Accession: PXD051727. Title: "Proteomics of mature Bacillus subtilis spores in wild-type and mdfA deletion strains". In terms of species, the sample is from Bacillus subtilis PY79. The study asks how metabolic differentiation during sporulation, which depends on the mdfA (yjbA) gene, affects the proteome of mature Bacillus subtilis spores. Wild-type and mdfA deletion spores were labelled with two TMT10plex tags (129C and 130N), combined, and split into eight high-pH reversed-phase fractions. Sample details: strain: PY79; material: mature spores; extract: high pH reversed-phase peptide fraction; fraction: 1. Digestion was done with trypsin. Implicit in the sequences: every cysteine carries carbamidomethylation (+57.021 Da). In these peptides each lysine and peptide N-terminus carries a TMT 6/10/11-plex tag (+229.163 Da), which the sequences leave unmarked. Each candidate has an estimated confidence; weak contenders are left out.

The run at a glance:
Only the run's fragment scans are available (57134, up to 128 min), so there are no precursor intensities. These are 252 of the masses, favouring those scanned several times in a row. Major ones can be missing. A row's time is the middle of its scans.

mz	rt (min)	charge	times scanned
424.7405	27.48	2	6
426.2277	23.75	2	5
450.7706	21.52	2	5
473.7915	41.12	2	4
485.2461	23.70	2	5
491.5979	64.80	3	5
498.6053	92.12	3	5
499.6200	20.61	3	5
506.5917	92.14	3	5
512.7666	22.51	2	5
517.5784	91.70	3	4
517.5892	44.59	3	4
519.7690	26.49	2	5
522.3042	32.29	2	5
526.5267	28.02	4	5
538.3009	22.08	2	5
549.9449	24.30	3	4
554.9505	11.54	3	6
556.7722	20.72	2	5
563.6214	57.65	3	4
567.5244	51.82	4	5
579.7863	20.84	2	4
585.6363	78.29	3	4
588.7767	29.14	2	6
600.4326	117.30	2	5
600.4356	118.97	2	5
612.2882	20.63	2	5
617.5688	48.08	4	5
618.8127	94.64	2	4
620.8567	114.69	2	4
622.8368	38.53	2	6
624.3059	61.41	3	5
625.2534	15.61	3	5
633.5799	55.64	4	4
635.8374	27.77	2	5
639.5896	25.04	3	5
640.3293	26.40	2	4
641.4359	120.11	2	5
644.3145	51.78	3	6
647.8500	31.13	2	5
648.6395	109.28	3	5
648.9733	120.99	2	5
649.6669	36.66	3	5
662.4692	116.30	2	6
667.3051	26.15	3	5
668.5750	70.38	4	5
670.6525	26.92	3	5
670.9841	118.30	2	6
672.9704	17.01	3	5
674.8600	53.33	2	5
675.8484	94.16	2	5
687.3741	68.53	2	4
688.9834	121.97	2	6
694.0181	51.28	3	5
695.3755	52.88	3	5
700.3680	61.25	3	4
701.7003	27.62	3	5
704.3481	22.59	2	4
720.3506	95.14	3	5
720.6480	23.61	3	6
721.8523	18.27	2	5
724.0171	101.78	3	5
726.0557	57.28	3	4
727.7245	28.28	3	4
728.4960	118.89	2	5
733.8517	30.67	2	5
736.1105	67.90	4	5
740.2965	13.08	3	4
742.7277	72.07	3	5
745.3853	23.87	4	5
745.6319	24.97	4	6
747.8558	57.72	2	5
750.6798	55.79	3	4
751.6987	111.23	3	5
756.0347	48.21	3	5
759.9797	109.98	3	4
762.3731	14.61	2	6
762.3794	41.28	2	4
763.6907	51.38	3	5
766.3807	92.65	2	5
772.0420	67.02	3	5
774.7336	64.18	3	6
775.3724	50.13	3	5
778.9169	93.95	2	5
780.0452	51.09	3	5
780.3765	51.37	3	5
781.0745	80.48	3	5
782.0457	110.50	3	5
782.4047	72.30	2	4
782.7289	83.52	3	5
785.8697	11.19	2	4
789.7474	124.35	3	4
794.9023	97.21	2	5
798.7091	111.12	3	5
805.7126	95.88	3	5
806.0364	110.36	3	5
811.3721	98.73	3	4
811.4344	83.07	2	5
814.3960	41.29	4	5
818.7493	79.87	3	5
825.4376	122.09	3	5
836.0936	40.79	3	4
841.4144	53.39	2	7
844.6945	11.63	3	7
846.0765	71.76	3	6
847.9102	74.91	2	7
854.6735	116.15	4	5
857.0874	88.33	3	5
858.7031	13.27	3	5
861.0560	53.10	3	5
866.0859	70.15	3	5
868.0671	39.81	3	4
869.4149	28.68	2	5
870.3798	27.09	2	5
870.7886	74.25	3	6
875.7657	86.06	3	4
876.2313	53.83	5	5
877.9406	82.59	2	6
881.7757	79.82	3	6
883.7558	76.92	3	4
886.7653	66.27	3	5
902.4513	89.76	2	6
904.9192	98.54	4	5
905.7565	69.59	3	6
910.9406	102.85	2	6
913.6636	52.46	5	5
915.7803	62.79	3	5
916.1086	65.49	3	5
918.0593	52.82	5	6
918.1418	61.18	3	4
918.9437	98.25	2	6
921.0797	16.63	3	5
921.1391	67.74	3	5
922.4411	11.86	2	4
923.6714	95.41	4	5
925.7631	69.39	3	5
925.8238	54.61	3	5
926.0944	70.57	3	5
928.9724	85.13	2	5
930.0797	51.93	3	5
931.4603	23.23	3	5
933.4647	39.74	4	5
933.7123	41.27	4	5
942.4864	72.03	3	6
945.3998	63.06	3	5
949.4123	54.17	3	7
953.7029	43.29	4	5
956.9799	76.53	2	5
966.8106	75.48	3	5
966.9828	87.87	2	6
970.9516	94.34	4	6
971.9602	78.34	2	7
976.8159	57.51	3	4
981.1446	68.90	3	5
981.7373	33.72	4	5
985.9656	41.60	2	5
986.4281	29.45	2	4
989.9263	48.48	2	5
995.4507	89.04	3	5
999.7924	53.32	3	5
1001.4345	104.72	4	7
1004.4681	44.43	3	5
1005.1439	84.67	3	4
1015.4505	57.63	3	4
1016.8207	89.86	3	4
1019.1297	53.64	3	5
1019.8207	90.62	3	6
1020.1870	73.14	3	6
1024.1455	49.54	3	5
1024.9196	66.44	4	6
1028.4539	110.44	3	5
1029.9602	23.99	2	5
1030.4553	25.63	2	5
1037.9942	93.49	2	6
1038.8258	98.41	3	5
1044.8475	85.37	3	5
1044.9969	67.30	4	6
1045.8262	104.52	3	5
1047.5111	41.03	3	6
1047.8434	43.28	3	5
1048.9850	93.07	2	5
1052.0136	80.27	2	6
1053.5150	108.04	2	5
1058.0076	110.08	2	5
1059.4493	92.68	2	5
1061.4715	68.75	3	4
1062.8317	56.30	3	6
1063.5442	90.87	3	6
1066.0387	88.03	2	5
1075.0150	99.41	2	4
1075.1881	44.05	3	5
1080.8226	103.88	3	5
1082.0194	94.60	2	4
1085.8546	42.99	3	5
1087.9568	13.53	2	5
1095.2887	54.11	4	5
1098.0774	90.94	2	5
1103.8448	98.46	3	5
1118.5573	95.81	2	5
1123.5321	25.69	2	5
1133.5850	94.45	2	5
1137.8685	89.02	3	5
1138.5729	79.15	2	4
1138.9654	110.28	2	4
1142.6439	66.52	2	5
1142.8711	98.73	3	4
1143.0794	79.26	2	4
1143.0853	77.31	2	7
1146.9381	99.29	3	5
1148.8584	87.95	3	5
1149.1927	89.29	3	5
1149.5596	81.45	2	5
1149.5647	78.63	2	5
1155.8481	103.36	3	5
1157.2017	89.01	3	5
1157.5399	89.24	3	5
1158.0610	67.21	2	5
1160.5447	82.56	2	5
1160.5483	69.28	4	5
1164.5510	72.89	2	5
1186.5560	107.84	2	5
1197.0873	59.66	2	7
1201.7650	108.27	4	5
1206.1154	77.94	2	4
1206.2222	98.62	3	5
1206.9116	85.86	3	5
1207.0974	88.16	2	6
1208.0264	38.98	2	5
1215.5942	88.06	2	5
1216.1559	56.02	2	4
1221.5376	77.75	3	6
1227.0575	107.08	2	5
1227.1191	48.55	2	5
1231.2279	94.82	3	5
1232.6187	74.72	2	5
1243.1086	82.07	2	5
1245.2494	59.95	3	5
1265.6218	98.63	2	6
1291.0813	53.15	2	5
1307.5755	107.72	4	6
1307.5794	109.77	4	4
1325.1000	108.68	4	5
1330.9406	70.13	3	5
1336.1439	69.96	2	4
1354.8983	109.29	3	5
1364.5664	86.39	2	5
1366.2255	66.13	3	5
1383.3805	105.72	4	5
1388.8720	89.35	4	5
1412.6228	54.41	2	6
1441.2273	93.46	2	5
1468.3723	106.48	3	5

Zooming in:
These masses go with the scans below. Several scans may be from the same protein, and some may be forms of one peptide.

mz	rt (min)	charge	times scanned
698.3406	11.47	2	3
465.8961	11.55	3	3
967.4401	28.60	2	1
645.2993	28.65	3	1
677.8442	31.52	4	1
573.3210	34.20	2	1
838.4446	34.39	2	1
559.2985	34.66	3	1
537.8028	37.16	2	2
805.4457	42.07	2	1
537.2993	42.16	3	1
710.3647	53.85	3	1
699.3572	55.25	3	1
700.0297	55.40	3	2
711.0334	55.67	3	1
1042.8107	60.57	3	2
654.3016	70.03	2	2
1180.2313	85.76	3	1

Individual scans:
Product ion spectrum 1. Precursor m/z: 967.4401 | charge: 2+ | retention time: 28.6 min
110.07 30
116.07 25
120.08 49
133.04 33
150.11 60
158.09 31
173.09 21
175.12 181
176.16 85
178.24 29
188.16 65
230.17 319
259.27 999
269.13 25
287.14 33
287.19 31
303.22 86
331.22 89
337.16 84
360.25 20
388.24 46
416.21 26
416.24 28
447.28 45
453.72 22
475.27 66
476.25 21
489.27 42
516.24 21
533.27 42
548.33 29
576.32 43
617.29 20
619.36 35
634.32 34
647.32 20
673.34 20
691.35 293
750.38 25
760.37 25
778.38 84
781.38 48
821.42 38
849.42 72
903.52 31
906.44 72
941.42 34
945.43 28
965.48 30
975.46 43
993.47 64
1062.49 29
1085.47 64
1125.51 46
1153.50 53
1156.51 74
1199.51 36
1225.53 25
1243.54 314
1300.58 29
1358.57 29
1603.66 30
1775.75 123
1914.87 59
Explained peaks: imm F = 120.08, imm C(cam) = 133.04, y1-17 = 158.09, internal TA = 173.09, y1 = 175.12, whole tag = 230.17, y2-17 = 287.14, a1 = 303.22, b1 = 331.22, a2 = 360.25, b2 = 388.24, a3 = 447.28, b3 = 475.27, y4 = 476.25, y5-17 = 516.24, y5 = 533.27, a4 = 548.33, b4 = 576.32, y6-17 = 617.29, y6 = 634.32, b5-18 = 673.34, b5 = 691.35, a6 = 750.38, b6-18 = 760.37, b6 = 778.38, y7 = 781.38, a7 = 821.42, b7 = 849.42, b8 = 906.44, y8 = 941.42, a9 = 965.48, b9-18 = 975.46, b9 = 993.47, y10 = 1085.47, a10 = 1125.51, b10 = 1153.50, y11 = 1156.51, y12-18 = 1225.53, y12 = 1243.54, b11 = 1300.58, y13 = 1358.57, y16 = 1603.66
Ranking:
  TGSTDSAGSCFTGTAER - 99%
From: D-alanyl-D-alanine carboxypeptidase DacA (dacA, P08750)

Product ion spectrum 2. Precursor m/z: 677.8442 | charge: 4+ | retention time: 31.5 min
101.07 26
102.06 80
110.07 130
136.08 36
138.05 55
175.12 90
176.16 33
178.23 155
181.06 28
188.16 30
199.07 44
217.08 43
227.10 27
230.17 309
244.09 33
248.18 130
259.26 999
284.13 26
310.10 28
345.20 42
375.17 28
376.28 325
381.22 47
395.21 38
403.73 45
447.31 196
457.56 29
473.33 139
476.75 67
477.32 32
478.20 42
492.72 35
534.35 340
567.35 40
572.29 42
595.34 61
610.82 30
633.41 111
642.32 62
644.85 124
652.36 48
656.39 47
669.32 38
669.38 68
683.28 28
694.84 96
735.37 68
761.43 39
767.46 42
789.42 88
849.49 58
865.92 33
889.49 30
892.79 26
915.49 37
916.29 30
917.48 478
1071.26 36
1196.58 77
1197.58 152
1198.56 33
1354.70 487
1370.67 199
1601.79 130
Explained peaks: imm Q = 101.07, imm E = 102.06, imm H = 110.07, whole tag = 230.17, internal PEG = 284.13, b1 = 345.20, y1 = 376.28, b5^2 = 395.21, y2 = 447.31, y3 = 534.35, a3 = 567.35, b8^2 = 572.29, b3 = 595.34, y4 = 633.41, b10-18^2 = 642.32, b4 = 652.36, b11^2 = 694.84, b12-18^2 = 735.37, b5 = 789.42, y6 = 849.49, b14^2 = 865.92, a6 = 889.49, b6 = 917.48, b11-18 = 1370.67, b13 = 1601.79
Ranking:
  DLHGHQPEGTSVNEESEVSAK - 99%
From: D-alanyl-D-alanine carboxypeptidase DacA (dacA, P08750)

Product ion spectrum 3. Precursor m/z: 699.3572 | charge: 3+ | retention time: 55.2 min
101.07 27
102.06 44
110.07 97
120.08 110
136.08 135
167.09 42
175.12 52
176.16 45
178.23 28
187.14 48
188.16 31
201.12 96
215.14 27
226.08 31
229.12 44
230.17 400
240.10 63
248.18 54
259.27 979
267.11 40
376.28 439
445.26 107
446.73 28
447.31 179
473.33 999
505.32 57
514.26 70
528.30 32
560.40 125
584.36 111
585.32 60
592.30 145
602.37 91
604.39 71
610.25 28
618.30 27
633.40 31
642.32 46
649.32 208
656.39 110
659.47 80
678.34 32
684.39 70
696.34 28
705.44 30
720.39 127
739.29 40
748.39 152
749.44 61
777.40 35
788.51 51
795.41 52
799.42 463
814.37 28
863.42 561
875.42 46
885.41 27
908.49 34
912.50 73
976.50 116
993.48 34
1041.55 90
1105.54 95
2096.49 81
Explained peaks: imm Q = 101.07, imm E = 102.06, imm F = 120.08, internal DI-28 = 201.12, internal DI = 229.12, whole tag = 230.17, y1 = 376.28, b2 = 445.26, y2 = 473.33, b3-64 = 528.30, y3-18 = 584.36, b4-64 = 585.32, b3 = 592.30, y3 = 602.37, b4 = 649.32, b5-64 = 684.39, a5 = 720.39, b5 = 748.39, y4 = 749.44, b6-64 = 799.42, b6 = 863.42, b7-64 = 912.50, b7 = 976.50, b8-64 = 1041.55, b8 = 1105.54
Ranking:
  SQM[Oxidation]GVDIEQNFEPK - 90%
From: DNA topoisomerase 1 (topA, P39814)

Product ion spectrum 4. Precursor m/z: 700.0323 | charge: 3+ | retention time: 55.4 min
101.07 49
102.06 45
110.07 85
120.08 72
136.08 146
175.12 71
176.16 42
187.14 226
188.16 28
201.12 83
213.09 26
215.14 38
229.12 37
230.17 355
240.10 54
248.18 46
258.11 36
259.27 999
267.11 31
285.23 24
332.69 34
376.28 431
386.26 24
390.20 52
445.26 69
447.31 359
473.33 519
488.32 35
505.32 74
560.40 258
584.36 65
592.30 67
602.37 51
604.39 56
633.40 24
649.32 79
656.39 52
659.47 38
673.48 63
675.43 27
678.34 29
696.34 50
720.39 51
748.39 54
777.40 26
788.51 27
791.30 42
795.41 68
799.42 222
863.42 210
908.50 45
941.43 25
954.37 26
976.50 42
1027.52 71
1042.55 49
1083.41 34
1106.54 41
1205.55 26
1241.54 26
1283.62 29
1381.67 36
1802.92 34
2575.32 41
Explained peaks: imm Q = 101.07, imm E = 102.06, imm F = 120.08, whole tag = 230.17, y1 = 376.28, b2 = 445.26, y2 = 473.33, y3-18 = 584.36, b3 = 592.30, y3 = 602.37, b4 = 649.32, a5 = 720.39, b5 = 748.39, b6-64 = 799.42, b6 = 863.42, b7 = 976.50
Ranking:
  SQM[Oxidation]GVDIEQNFEPK via the M+2 peak - 98%
From: DNA topoisomerase 1 (topA, P39814)

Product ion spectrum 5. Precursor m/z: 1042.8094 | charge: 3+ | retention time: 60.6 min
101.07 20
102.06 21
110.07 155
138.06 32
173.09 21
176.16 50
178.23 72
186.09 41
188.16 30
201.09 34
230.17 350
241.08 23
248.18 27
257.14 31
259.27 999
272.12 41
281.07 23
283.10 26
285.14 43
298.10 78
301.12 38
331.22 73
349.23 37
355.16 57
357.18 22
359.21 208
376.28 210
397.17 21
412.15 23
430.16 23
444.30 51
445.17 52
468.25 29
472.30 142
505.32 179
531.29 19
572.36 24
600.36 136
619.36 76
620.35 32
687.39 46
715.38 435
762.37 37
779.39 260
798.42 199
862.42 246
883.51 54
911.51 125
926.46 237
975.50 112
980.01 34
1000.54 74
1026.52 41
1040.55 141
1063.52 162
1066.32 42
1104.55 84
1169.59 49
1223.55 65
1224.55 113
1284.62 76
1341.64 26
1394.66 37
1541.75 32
Explained peaks: imm Q = 101.07, imm E = 102.06, imm H = 110.07, internal AE-28 = 173.09, internal GQ = 186.09, internal AE = 201.09, whole tag = 230.17, internal HF-28 = 257.14, internal AEA = 272.12, internal HF = 285.14, internal CH = 298.10, internal DGQ = 301.12, a1 = 331.22, internal IQD = 357.18, b1 = 359.21, y1 = 376.28, internal VCH = 397.17, internal EDGQ = 430.16, a2 = 444.30, internal CHF = 445.17, b2 = 472.30, y2 = 505.32, a3 = 572.36, b3 = 600.36, y3 = 619.36, a4 = 687.39, b4 = 715.38, y4-17 = 762.37, y4 = 779.39, b5-64 = 798.42, b5 = 862.42, b6-64 = 911.51, y5 = 926.46, b6 = 975.50, b7-64 = 1040.55, y6 = 1063.52, b7 = 1104.55, b8-64 = 1169.59, y7 = 1223.55, b9-64 = 1284.62, b10-64 = 1341.64
Ranking:
  EIQDM[Oxidation]IEEDGQAEAVCHFCNEK - 99%
From: 33 kDa chaperonin (hslO, P37565)

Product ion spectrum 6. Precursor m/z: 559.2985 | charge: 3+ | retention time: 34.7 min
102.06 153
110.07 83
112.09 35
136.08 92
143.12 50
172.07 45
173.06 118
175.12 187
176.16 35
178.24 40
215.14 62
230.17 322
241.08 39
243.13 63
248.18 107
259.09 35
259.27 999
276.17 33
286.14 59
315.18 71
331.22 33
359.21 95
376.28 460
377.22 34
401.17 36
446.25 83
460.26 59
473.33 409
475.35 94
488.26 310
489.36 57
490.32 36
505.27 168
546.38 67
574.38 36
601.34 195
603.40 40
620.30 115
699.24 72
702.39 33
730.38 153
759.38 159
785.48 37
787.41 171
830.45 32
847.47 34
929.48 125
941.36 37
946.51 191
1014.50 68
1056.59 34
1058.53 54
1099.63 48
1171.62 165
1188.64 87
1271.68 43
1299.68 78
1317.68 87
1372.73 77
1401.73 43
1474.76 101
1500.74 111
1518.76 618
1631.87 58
Explained peaks: imm E = 102.06, imm R-17 = 112.09, y1 = 175.12, whole tag = 230.17, y2 = 276.17, a1 = 331.22, b1 = 359.21, y3 = 377.22, a2 = 460.26, b2 = 488.26, y4 = 505.27, b3 = 601.34, y5 = 620.30, a4 = 702.39, b4 = 730.38, y6-17 = 759.38, b5 = 787.41, y8-17 = 929.48, y8 = 946.51, b7 = 1056.59, y9-17 = 1058.53, b8 = 1171.62, y10 = 1188.64, a9 = 1271.68, b9 = 1299.68, y11 = 1317.68
Ranking:
  EELEGLRDQTTR - 99%
From: 33 kDa chaperonin (hslO, P37565)

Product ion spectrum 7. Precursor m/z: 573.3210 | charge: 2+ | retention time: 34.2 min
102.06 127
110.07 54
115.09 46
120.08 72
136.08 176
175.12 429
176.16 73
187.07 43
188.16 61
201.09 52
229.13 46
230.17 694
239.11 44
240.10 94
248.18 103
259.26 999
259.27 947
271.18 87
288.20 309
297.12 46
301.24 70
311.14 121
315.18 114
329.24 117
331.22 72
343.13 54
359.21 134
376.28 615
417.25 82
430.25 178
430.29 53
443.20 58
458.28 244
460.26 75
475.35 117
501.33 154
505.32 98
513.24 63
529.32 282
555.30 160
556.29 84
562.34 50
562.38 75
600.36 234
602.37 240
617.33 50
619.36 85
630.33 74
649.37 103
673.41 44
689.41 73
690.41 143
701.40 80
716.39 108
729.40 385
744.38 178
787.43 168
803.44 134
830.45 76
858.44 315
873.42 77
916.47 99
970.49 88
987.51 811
Explained peaks: imm E = 102.06, y1 = 175.12, whole tag = 230.17, y2-17 = 271.18, y2 = 288.20, a1 = 331.22, b1 = 359.21, y3 = 417.25, b2 = 430.25, a3 = 501.33, b3 = 529.32, b4 = 600.36, y5 = 617.33, a5 = 701.40, b5 = 729.40, y7 = 787.43, a6 = 830.45, b6 = 858.44
Ranking:
  EAVAEELR - 99%
From: Putative glycosyltransferase YtcC (ytcC, O34413)

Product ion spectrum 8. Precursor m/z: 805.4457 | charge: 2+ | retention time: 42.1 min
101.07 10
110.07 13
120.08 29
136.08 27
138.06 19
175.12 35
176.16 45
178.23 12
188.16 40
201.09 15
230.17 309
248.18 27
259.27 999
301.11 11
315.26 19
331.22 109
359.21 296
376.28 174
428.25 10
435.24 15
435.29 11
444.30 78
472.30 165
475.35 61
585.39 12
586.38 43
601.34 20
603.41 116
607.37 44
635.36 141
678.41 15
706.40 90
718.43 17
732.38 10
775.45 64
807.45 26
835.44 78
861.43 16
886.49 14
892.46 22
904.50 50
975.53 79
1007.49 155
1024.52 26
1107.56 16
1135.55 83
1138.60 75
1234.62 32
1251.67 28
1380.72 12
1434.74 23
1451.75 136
Explained peaks: imm Q = 101.07, imm Y = 136.08, internal AE = 201.09, whole tag = 230.17, internal GDQ = 301.11, a1 = 331.22, b1 = 359.21, y1 = 376.28, a2 = 444.30, b2 = 472.30, y2 = 475.35, y3-18 = 585.39, y3-17 = 586.38, y3 = 603.41, a3 = 607.37, b3 = 635.36, a4 = 678.41, b4 = 706.40, y4 = 718.43, y5 = 775.45, a5 = 807.45, b5 = 835.44, y6-18 = 886.49, b6 = 892.46, y6 = 904.50, y7 = 975.53, b7 = 1007.49, a8 = 1107.56, b8 = 1135.55, y8 = 1138.60, b9 = 1234.62, y9 = 1251.67
Ranking:
  EIYAEGDQVK - 99%
From: D-alanyl-D-alanine carboxypeptidase DacA (dacA, P08750)

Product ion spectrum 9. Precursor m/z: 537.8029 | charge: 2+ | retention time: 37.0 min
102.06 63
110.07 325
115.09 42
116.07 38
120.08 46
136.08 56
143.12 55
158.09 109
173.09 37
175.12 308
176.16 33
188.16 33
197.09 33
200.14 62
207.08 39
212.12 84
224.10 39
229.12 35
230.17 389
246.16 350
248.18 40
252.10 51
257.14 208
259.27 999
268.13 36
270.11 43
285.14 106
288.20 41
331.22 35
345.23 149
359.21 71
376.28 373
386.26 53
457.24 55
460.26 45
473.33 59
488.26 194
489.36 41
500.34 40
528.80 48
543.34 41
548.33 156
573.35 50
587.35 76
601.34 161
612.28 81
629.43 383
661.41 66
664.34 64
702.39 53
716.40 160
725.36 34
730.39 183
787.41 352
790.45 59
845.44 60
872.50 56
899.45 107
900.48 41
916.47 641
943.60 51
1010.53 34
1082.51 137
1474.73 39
Compared with scan 6, the neutral mass is about 601.28 Da lighter. Recurring here: scan 6's b1, b2, b3, b4, b5 and y1. Moved by the same mass: scan 6's y8 to 345.23 (y3 here), y10 to 587.35 (y5 here), y11 to 716.40 (y6 here).
Explained peaks: imm E = 102.06, y1-17 = 158.09, y1 = 175.12, whole tag = 230.17, y2 = 288.20, a1 = 331.22, y3 = 345.23, b1 = 359.21, y4-17 = 457.24, a2 = 460.26, b2 = 488.26, precursor-18^2 = 528.80, a3 = 573.35, y5 = 587.35, b3 = 601.34, a4 = 702.39, y6 = 716.40, b4 = 730.39, b5 = 787.41
Ranking:
  EELEGLR - 99%
From: 33 kDa chaperonin (hslO, P37565)

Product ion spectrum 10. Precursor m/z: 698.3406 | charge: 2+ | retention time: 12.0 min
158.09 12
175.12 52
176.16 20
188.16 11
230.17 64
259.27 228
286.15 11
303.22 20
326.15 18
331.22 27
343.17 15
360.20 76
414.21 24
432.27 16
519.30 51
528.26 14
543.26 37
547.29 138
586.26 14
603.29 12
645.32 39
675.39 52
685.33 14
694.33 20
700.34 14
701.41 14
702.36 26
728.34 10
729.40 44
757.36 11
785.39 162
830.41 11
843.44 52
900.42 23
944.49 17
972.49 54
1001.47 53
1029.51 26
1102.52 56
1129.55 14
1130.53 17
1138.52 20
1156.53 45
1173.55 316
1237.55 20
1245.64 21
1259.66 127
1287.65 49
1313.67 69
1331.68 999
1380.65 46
Explained peaks: y1-17 = 158.09, y1 = 175.12, whole tag = 230.17, y2-17 = 286.15, a1 = 303.22, b1 = 331.22, y3-17 = 343.17, y3 = 360.20, b2 = 432.27, a3 = 519.30, b3 = 547.29, y5-17 = 586.26, y5 = 603.29, y6-17 = 685.33, b4 = 694.33, y6 = 702.36, b5-64 = 729.40, y7-64 = 785.39, b6-64 = 843.44, y8-64 = 900.42, b7-64 = 972.49, y9-64 = 1001.47, b8-64 = 1029.51
Ranking:
  TTDM[Oxidation]VNEGQR - 99%
From: 33 kDa chaperonin (hslO, P37565)

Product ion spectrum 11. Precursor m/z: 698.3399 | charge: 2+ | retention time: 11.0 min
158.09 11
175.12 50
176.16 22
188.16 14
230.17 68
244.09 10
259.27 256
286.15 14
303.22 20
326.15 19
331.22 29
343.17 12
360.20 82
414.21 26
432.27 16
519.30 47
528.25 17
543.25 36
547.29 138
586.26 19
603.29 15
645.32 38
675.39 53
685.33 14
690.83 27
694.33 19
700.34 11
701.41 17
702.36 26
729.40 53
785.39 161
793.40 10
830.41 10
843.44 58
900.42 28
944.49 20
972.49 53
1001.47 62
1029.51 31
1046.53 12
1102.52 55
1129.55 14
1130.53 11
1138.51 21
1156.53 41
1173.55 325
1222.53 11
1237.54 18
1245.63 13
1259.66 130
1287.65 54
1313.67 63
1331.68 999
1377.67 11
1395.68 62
Same precursor as scan 10. Shared peaks include scan 10's b1, b2, b3, b4, y1, y3, y5 and y6.
Explained peaks: y1-17 = 158.09, y1 = 175.12, whole tag = 230.17, y2-17 = 286.15, a1 = 303.22, b1 = 331.22, y3-17 = 343.17, y3 = 360.20, b2 = 432.27, a3 = 519.30, b3 = 547.29, y5-17 = 586.26, y5 = 603.29, y6-17 = 685.33, b4 = 694.33, y6 = 702.36, b5-64 = 729.40, y7-64 = 785.39, b5 = 793.40, b6-64 = 843.44, y8-64 = 900.42, b7-64 = 972.49, y9-64 = 1001.47, b8-64 = 1029.51, precursor = 1395.68
Ranking:
  TTDM[Oxidation]VNEGQR - 99%
From: 33 kDa chaperonin (hslO, P37565)

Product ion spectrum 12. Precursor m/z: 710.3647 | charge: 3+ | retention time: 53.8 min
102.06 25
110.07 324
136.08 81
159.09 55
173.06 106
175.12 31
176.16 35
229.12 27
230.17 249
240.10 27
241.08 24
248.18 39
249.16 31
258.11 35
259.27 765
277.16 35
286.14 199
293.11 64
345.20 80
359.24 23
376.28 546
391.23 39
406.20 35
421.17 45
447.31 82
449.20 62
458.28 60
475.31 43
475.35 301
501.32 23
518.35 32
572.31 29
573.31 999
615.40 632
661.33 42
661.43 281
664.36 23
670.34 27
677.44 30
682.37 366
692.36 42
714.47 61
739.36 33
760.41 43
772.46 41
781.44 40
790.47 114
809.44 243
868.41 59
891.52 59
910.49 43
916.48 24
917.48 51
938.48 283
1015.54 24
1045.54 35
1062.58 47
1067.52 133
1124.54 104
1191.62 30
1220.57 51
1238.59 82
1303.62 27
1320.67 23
Explained peaks: imm E = 102.06, imm H = 110.07, imm W = 159.09, internal LD = 229.12, whole tag = 230.17, b1 = 345.20, y1 = 376.28, b2 = 458.28, y2 = 475.35, b3 = 573.31, y3 = 661.43, b4-18 = 692.36, y4-18 = 772.46, a5 = 781.44, y4 = 790.47, b5 = 809.44, b13-18^2 = 868.41, y5 = 891.52, a6 = 910.49, b6 = 938.48, y7 = 1062.58, b7 = 1067.52, b8 = 1124.54, y8 = 1191.62, b9-18 = 1220.57, b9 = 1238.59, y9 = 1320.67
Ranking:
  DLDHVEEGNTEWVK - 99%
From: DNA topoisomerase 1 (topA, P39814)

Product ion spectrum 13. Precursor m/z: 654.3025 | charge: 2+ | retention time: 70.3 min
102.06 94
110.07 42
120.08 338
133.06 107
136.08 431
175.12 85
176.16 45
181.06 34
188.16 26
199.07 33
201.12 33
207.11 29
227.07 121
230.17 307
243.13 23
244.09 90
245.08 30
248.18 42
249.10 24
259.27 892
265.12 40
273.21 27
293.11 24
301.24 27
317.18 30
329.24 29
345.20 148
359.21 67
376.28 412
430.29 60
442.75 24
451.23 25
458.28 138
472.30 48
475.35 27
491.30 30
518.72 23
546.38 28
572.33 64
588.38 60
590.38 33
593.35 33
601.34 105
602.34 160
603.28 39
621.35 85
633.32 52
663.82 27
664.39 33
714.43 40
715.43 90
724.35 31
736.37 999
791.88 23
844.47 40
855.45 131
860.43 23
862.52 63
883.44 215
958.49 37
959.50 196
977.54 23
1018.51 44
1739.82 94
Explained peaks: imm E = 102.06, imm F = 120.08, y1 = 133.06, imm Y = 136.08, whole tag = 230.17, y2-18 = 244.09, y2-17 = 245.08, b1 = 345.20, a2 = 430.29, b2 = 458.28, a3 = 593.35, b3 = 621.35, b4 = 736.37, a5 = 855.45, b5 = 883.44
Ranking:
  DLYDFYEN - 98%
From: Protein CotJA (cotJA, Q45536)

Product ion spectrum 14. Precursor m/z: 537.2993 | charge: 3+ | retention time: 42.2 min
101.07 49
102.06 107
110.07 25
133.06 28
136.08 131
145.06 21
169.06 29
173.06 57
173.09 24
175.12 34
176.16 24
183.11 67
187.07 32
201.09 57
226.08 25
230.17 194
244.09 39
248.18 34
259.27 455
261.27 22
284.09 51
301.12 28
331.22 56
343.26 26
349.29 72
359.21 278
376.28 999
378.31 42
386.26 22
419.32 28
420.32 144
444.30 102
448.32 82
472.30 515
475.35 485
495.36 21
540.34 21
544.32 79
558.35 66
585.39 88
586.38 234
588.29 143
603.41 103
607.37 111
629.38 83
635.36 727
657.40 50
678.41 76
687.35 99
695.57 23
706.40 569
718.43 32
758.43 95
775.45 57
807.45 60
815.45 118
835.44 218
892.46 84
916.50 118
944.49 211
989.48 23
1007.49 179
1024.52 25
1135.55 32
Same neutral mass as scan 8, at another charge and at about the same time. Shared peaks include scan 8's b6, b7, b8, y1, y2, y3, y4 and y5.
Explained peaks: imm Q = 101.07, imm E = 102.06, imm Y = 136.08, internal GD-28 = 145.06, internal EG-18 = 169.06, internal GD = 173.06, internal AE-28 = 173.09, internal EG = 187.07, internal AE = 201.09, whole tag = 230.17, internal DQ = 244.09, internal GDQ = 301.12, a1 = 331.22, b1 = 359.21, y1 = 376.28, a2 = 444.30, b2 = 472.30, y2 = 475.35, y3-18 = 585.39, y3-17 = 586.38, y3 = 603.41, a3 = 607.37, b3 = 635.36, a4 = 678.41, b4 = 706.40, y4 = 718.43, y5-17 = 758.43, y5 = 775.45, a5 = 807.45, b5 = 835.44, b6 = 892.46, b7-18 = 989.48, b7 = 1007.49, b8 = 1135.55
Ranking:
  EIYAEGDQVK - 99%
From: D-alanyl-D-alanine carboxypeptidase DacA (dacA, P08750)

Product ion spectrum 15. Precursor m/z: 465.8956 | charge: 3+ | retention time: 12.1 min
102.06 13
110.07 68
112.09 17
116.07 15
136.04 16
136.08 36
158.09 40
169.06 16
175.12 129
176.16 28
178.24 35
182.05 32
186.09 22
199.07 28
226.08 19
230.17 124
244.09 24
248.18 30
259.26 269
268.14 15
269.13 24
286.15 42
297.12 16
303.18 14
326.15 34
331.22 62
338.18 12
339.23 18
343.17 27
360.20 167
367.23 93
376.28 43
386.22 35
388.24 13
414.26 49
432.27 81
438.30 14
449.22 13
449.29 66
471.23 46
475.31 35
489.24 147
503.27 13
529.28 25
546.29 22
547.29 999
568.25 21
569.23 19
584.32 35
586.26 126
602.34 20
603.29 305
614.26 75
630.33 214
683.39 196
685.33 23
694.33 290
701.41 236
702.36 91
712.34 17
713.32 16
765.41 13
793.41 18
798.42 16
Same neutral mass as scan 11, in a different charge state. Recurring here: scan 11's b2, b3, b4, b5, y1, y3, y5 and y6.
Explained peaks: imm E = 102.06, imm R-17 = 112.09, y1-17 = 158.09, y1 = 175.12, internal GQ = 186.09, internal NE-18 = 226.08, whole tag = 230.17, internal NE = 244.09, y2-17 = 286.15, y2 = 303.18, b1 = 331.22, y3-17 = 343.17, y3 = 360.20, b2-18 = 414.26, b2 = 432.27, y4-18 = 471.23, y4 = 489.24, b3-18 = 529.28, b3 = 547.29, y5-17 = 586.26, y5 = 603.29, b4-64 = 630.33, y6-17 = 685.33, b4 = 694.33, y6 = 702.36, a5 = 765.41, b5 = 793.41
Ranking:
  TTDM[Oxidation]VNEGQR - 99%
From: 33 kDa chaperonin (hslO, P37565)

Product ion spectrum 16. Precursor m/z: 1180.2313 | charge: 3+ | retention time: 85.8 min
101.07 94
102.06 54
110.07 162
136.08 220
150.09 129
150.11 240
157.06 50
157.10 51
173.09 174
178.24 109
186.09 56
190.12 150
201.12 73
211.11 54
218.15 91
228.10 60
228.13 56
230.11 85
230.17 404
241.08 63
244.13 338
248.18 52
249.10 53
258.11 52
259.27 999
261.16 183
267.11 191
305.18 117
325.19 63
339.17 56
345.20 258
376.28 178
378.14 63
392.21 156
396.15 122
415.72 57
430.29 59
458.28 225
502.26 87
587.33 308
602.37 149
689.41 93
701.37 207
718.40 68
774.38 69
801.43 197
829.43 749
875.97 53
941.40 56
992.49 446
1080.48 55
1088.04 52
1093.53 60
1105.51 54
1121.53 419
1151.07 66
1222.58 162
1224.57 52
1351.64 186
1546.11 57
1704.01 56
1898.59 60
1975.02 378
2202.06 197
Explained peaks: imm E = 102.06, imm Y = 136.08, whole tag = 230.17, a2 = 430.29, b2 = 458.28, b3 = 587.33, y12^2 = 829.43
Ranking:
  EVEIEPEYAGEDCELCSSPMVYKMGR via the M+2 peak - 35%
From: DNA topoisomerase 1 (topA, P39814), if the peptide is right

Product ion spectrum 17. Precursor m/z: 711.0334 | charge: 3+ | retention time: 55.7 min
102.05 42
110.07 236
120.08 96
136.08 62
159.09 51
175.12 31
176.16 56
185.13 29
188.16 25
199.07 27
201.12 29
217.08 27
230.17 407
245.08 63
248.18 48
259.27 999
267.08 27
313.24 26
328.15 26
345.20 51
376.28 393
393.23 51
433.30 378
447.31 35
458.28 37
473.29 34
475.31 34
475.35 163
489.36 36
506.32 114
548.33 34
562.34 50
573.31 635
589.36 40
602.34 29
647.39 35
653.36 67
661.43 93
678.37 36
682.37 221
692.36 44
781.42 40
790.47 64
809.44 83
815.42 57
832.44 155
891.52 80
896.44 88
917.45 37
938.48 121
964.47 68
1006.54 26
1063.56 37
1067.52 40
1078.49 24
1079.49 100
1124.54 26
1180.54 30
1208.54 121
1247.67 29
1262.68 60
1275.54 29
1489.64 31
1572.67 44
Explained peaks: imm E = 102.05, imm H = 110.07, imm W = 159.09, whole tag = 230.17, b1 = 345.20, y1 = 376.28, b2 = 458.28, y2 = 475.35, b3 = 573.31, y3 = 661.43, b4-18 = 692.36, y4 = 790.47, b5 = 809.44, y5 = 891.52, b6 = 938.48, y6 = 1006.54, y7 = 1063.56, b7 = 1067.52, b8 = 1124.54
Ranking:
  DLDHVEEGN[Deamidated]TEWVK via the M+1 peak - 85%
From: DNA topoisomerase 1 (topA, P39814)

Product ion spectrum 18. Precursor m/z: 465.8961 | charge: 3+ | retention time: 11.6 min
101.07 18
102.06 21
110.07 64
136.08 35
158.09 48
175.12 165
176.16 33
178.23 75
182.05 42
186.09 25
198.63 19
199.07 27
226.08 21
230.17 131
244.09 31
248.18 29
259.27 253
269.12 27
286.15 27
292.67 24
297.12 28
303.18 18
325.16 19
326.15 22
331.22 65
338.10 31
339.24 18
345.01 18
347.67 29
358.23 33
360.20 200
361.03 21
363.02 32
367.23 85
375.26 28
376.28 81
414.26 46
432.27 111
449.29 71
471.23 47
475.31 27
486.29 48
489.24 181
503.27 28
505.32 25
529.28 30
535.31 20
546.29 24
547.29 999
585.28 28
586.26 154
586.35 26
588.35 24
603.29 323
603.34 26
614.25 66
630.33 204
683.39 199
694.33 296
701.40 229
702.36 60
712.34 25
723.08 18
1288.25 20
Same neutral mass as scan 10, at another charge and at about the same time. The peaks in common include scan 10's b1, b2, b3, b4, y1, y3, y5 and y6.
Explained peaks: imm Q = 101.07, imm E = 102.06, y1-17 = 158.09, y1 = 175.12, internal GQ = 186.09, internal NE-18 = 226.08, whole tag = 230.17, internal NE = 244.09, y2-17 = 286.15, y2 = 303.18, b1 = 331.22, y3 = 360.20, b2-18 = 414.26, b2 = 432.27, y4-18 = 471.23, y4 = 489.24, b3-18 = 529.28, b3 = 547.29, y5-18 = 585.28, y5-17 = 586.26, y5 = 603.29, b4-64 = 630.33, b4 = 694.33, y6 = 702.36
Ranking:
  TTDM[Oxidation]VNEGQR - 99%
From: 33 kDa chaperonin (hslO, P37565)

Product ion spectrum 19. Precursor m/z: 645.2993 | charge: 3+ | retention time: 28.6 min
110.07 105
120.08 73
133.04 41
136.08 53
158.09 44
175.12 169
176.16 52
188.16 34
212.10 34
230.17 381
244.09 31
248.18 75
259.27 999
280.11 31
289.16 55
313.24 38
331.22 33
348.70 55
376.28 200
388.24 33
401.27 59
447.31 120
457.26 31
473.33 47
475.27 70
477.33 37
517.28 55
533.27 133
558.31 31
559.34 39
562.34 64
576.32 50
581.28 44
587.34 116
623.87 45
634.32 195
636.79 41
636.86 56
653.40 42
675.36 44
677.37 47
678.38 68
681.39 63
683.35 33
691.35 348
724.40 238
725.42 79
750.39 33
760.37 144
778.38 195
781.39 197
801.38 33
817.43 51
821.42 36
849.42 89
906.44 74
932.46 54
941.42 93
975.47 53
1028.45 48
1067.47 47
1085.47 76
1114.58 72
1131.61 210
The same neutral mass as scan 1, in a different charge state and at about the same time. Recurring here: that scan's b7, b8, y1, y5, y6, y7, y8 and y10.
Explained peaks: imm F = 120.08, imm C(cam) = 133.04, y1-17 = 158.09, y1 = 175.12, whole tag = 230.17, b1 = 331.22, b2 = 388.24, b3 = 475.27, y5 = 533.27, b4-18 = 558.31, b4 = 576.32, y6 = 634.32, b5 = 691.35, a6 = 750.39, b6-18 = 760.37, b6 = 778.38, y7 = 781.39, a7 = 821.42, b7 = 849.42, b8 = 906.44, y8 = 941.42, b9-18 = 975.47, y9 = 1028.45, y10-18 = 1067.47, y10 = 1085.47
Ranking:
  TGSTDSAGSCFTGTAER - 99%
From: D-alanyl-D-alanine carboxypeptidase DacA (dacA, P08750)

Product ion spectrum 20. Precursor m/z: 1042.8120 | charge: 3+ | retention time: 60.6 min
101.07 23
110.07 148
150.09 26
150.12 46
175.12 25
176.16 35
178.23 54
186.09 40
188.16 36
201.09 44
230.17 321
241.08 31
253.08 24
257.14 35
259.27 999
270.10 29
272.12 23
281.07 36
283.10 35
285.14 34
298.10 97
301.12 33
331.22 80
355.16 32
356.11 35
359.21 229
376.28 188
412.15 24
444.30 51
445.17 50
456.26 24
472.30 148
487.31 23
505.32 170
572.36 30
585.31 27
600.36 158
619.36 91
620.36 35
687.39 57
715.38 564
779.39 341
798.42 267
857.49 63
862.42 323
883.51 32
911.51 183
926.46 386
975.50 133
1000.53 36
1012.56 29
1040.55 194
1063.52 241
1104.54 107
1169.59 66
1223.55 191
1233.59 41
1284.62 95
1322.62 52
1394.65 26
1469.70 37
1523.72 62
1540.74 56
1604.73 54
Same precursor as scan 5 and at about the same time. The peaks in common include that scan's b7, y1, y2, y3, y4, y5, y6 and y7.
Explained peaks: imm Q = 101.07, imm H = 110.07, internal GQ = 186.09, internal AE = 201.09, whole tag = 230.17, internal HF-28 = 257.14, internal CH-28 = 270.10, internal AEA = 272.12, internal HF = 285.14, internal CH = 298.10, internal DGQ = 301.12, a1 = 331.22, b1 = 359.21, y1 = 376.28, a2 = 444.30, internal CHF = 445.17, b2 = 472.30, y2-18 = 487.31, y2 = 505.32, a3 = 572.36, b3 = 600.36, y3 = 619.36, a4 = 687.39, b4 = 715.38, y4 = 779.39, b5-64 = 798.42, b5 = 862.42, b6-64 = 911.51, y5 = 926.46, b6 = 975.50, b7-64 = 1040.55, y6 = 1063.52, b7 = 1104.54, b8-64 = 1169.59, y7 = 1223.55, b8 = 1233.59, b9-64 = 1284.62, y8 = 1322.62, b11-64 = 1469.70, b12-64 = 1540.74, b12 = 1604.73
Ranking:
  EIQDM[Oxidation]IEEDGQAEAVCHFCNEK - 99%
From: 33 kDa chaperonin (hslO, P37565)

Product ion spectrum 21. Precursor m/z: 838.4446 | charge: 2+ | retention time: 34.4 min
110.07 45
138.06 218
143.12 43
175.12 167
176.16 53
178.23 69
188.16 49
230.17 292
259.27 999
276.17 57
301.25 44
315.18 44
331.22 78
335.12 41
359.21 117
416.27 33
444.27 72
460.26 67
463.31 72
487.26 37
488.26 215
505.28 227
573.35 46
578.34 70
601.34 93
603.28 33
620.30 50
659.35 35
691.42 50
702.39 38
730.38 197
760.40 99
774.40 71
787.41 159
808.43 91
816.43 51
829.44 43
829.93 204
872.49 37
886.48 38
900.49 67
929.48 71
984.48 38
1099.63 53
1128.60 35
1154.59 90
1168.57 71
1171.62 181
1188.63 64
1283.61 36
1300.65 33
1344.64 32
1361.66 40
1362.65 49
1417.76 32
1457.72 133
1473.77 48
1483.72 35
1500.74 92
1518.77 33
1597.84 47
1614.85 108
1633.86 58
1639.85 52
Same neutral mass as scan 6, in a different charge state and at about the same time. Shared peaks include that scan's b4, b5, b8, y1, y2, y4, y5 and y10.
Explained peaks: y1 = 175.12, whole tag = 230.17, y2 = 276.17, a1 = 331.22, b1 = 359.21, a2 = 460.26, y4-18 = 487.26, b2 = 488.26, y4 = 505.28, a3 = 573.35, b3 = 601.34, y5-17 = 603.28, y5 = 620.30, y11^2 = 659.35, a4 = 702.39, b4 = 730.38, b5 = 787.41, precursor-18^2 = 829.44, precursor-17^2 = 829.93, a6 = 872.49, b6 = 900.49, y8-17 = 929.48, b8-17 = 1154.59, b8 = 1171.62, y10 = 1188.63, y11-17 = 1300.65
Ranking:
  EELEGLRDQTTR - 99%
From: 33 kDa chaperonin (hslO, P37565)

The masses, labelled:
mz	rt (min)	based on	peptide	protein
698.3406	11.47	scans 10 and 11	TTDM[Oxidation]VNEGQR	hslO
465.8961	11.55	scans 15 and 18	TTDM[Oxidation]VNEGQR	hslO
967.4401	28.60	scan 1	TGSTDSAGSCFTGTAER	dacA
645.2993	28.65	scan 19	TGSTDSAGSCFTGTAER	dacA
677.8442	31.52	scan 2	DLHGHQPEGTSVNEESEVSAK	dacA
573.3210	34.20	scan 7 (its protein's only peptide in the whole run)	EAVAEELR	ytcC (rests on one peptide)
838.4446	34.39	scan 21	EELEGLRDQTTR	hslO
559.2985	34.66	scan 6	EELEGLRDQTTR	hslO
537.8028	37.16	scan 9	EELEGLR	hslO
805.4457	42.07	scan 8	EIYAEGDQVK	dacA
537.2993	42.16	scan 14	EIYAEGDQVK	dacA
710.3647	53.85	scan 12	DLDHVEEGNTEWVK	topA
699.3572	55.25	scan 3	SQM[Oxidation]GVDIEQNFEPK	topA
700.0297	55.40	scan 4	SQM[Oxidation]GVDIEQNFEPK via the M+2 peak	topA
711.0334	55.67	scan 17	DLDHVEEGN[Deamidated]TEWVK via the M+1 peak	topA
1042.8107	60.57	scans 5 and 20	EIQDM[Oxidation]IEEDGQAEAVCHFCNEK	hslO
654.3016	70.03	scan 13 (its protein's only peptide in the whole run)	DLYDFYEN	cotJA (rests on one peptide)
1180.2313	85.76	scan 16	EVEIEPEYAGEDCELCSSPMVYKMGR via the M+2 peak (only a guess)	topA, if the peptide is right

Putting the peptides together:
- Scans 1, 2, 8, 14 and 19: 3 peptides of D-alanyl-D-alanine carboxypeptidase DacA (dacA, P08750). These scans cover residues 178-198, 259-275 and 314-323 of its 443 residues.
- Scans 3, 4, 12 and 17: 2 peptides of DNA topoisomerase 1 (topA, P39814). These scans cover residues 40-53 and 532-545 of its 691 residues. Scan 16 may belong here too.
- Scans 5, 6, 9, 10, 11, 15, 18, 20 and 21: 4 peptides of 33 kDa chaperonin (hslO, P37565). These scans cover residues 21-30, 253-274 and 280-291 of its 291 residues.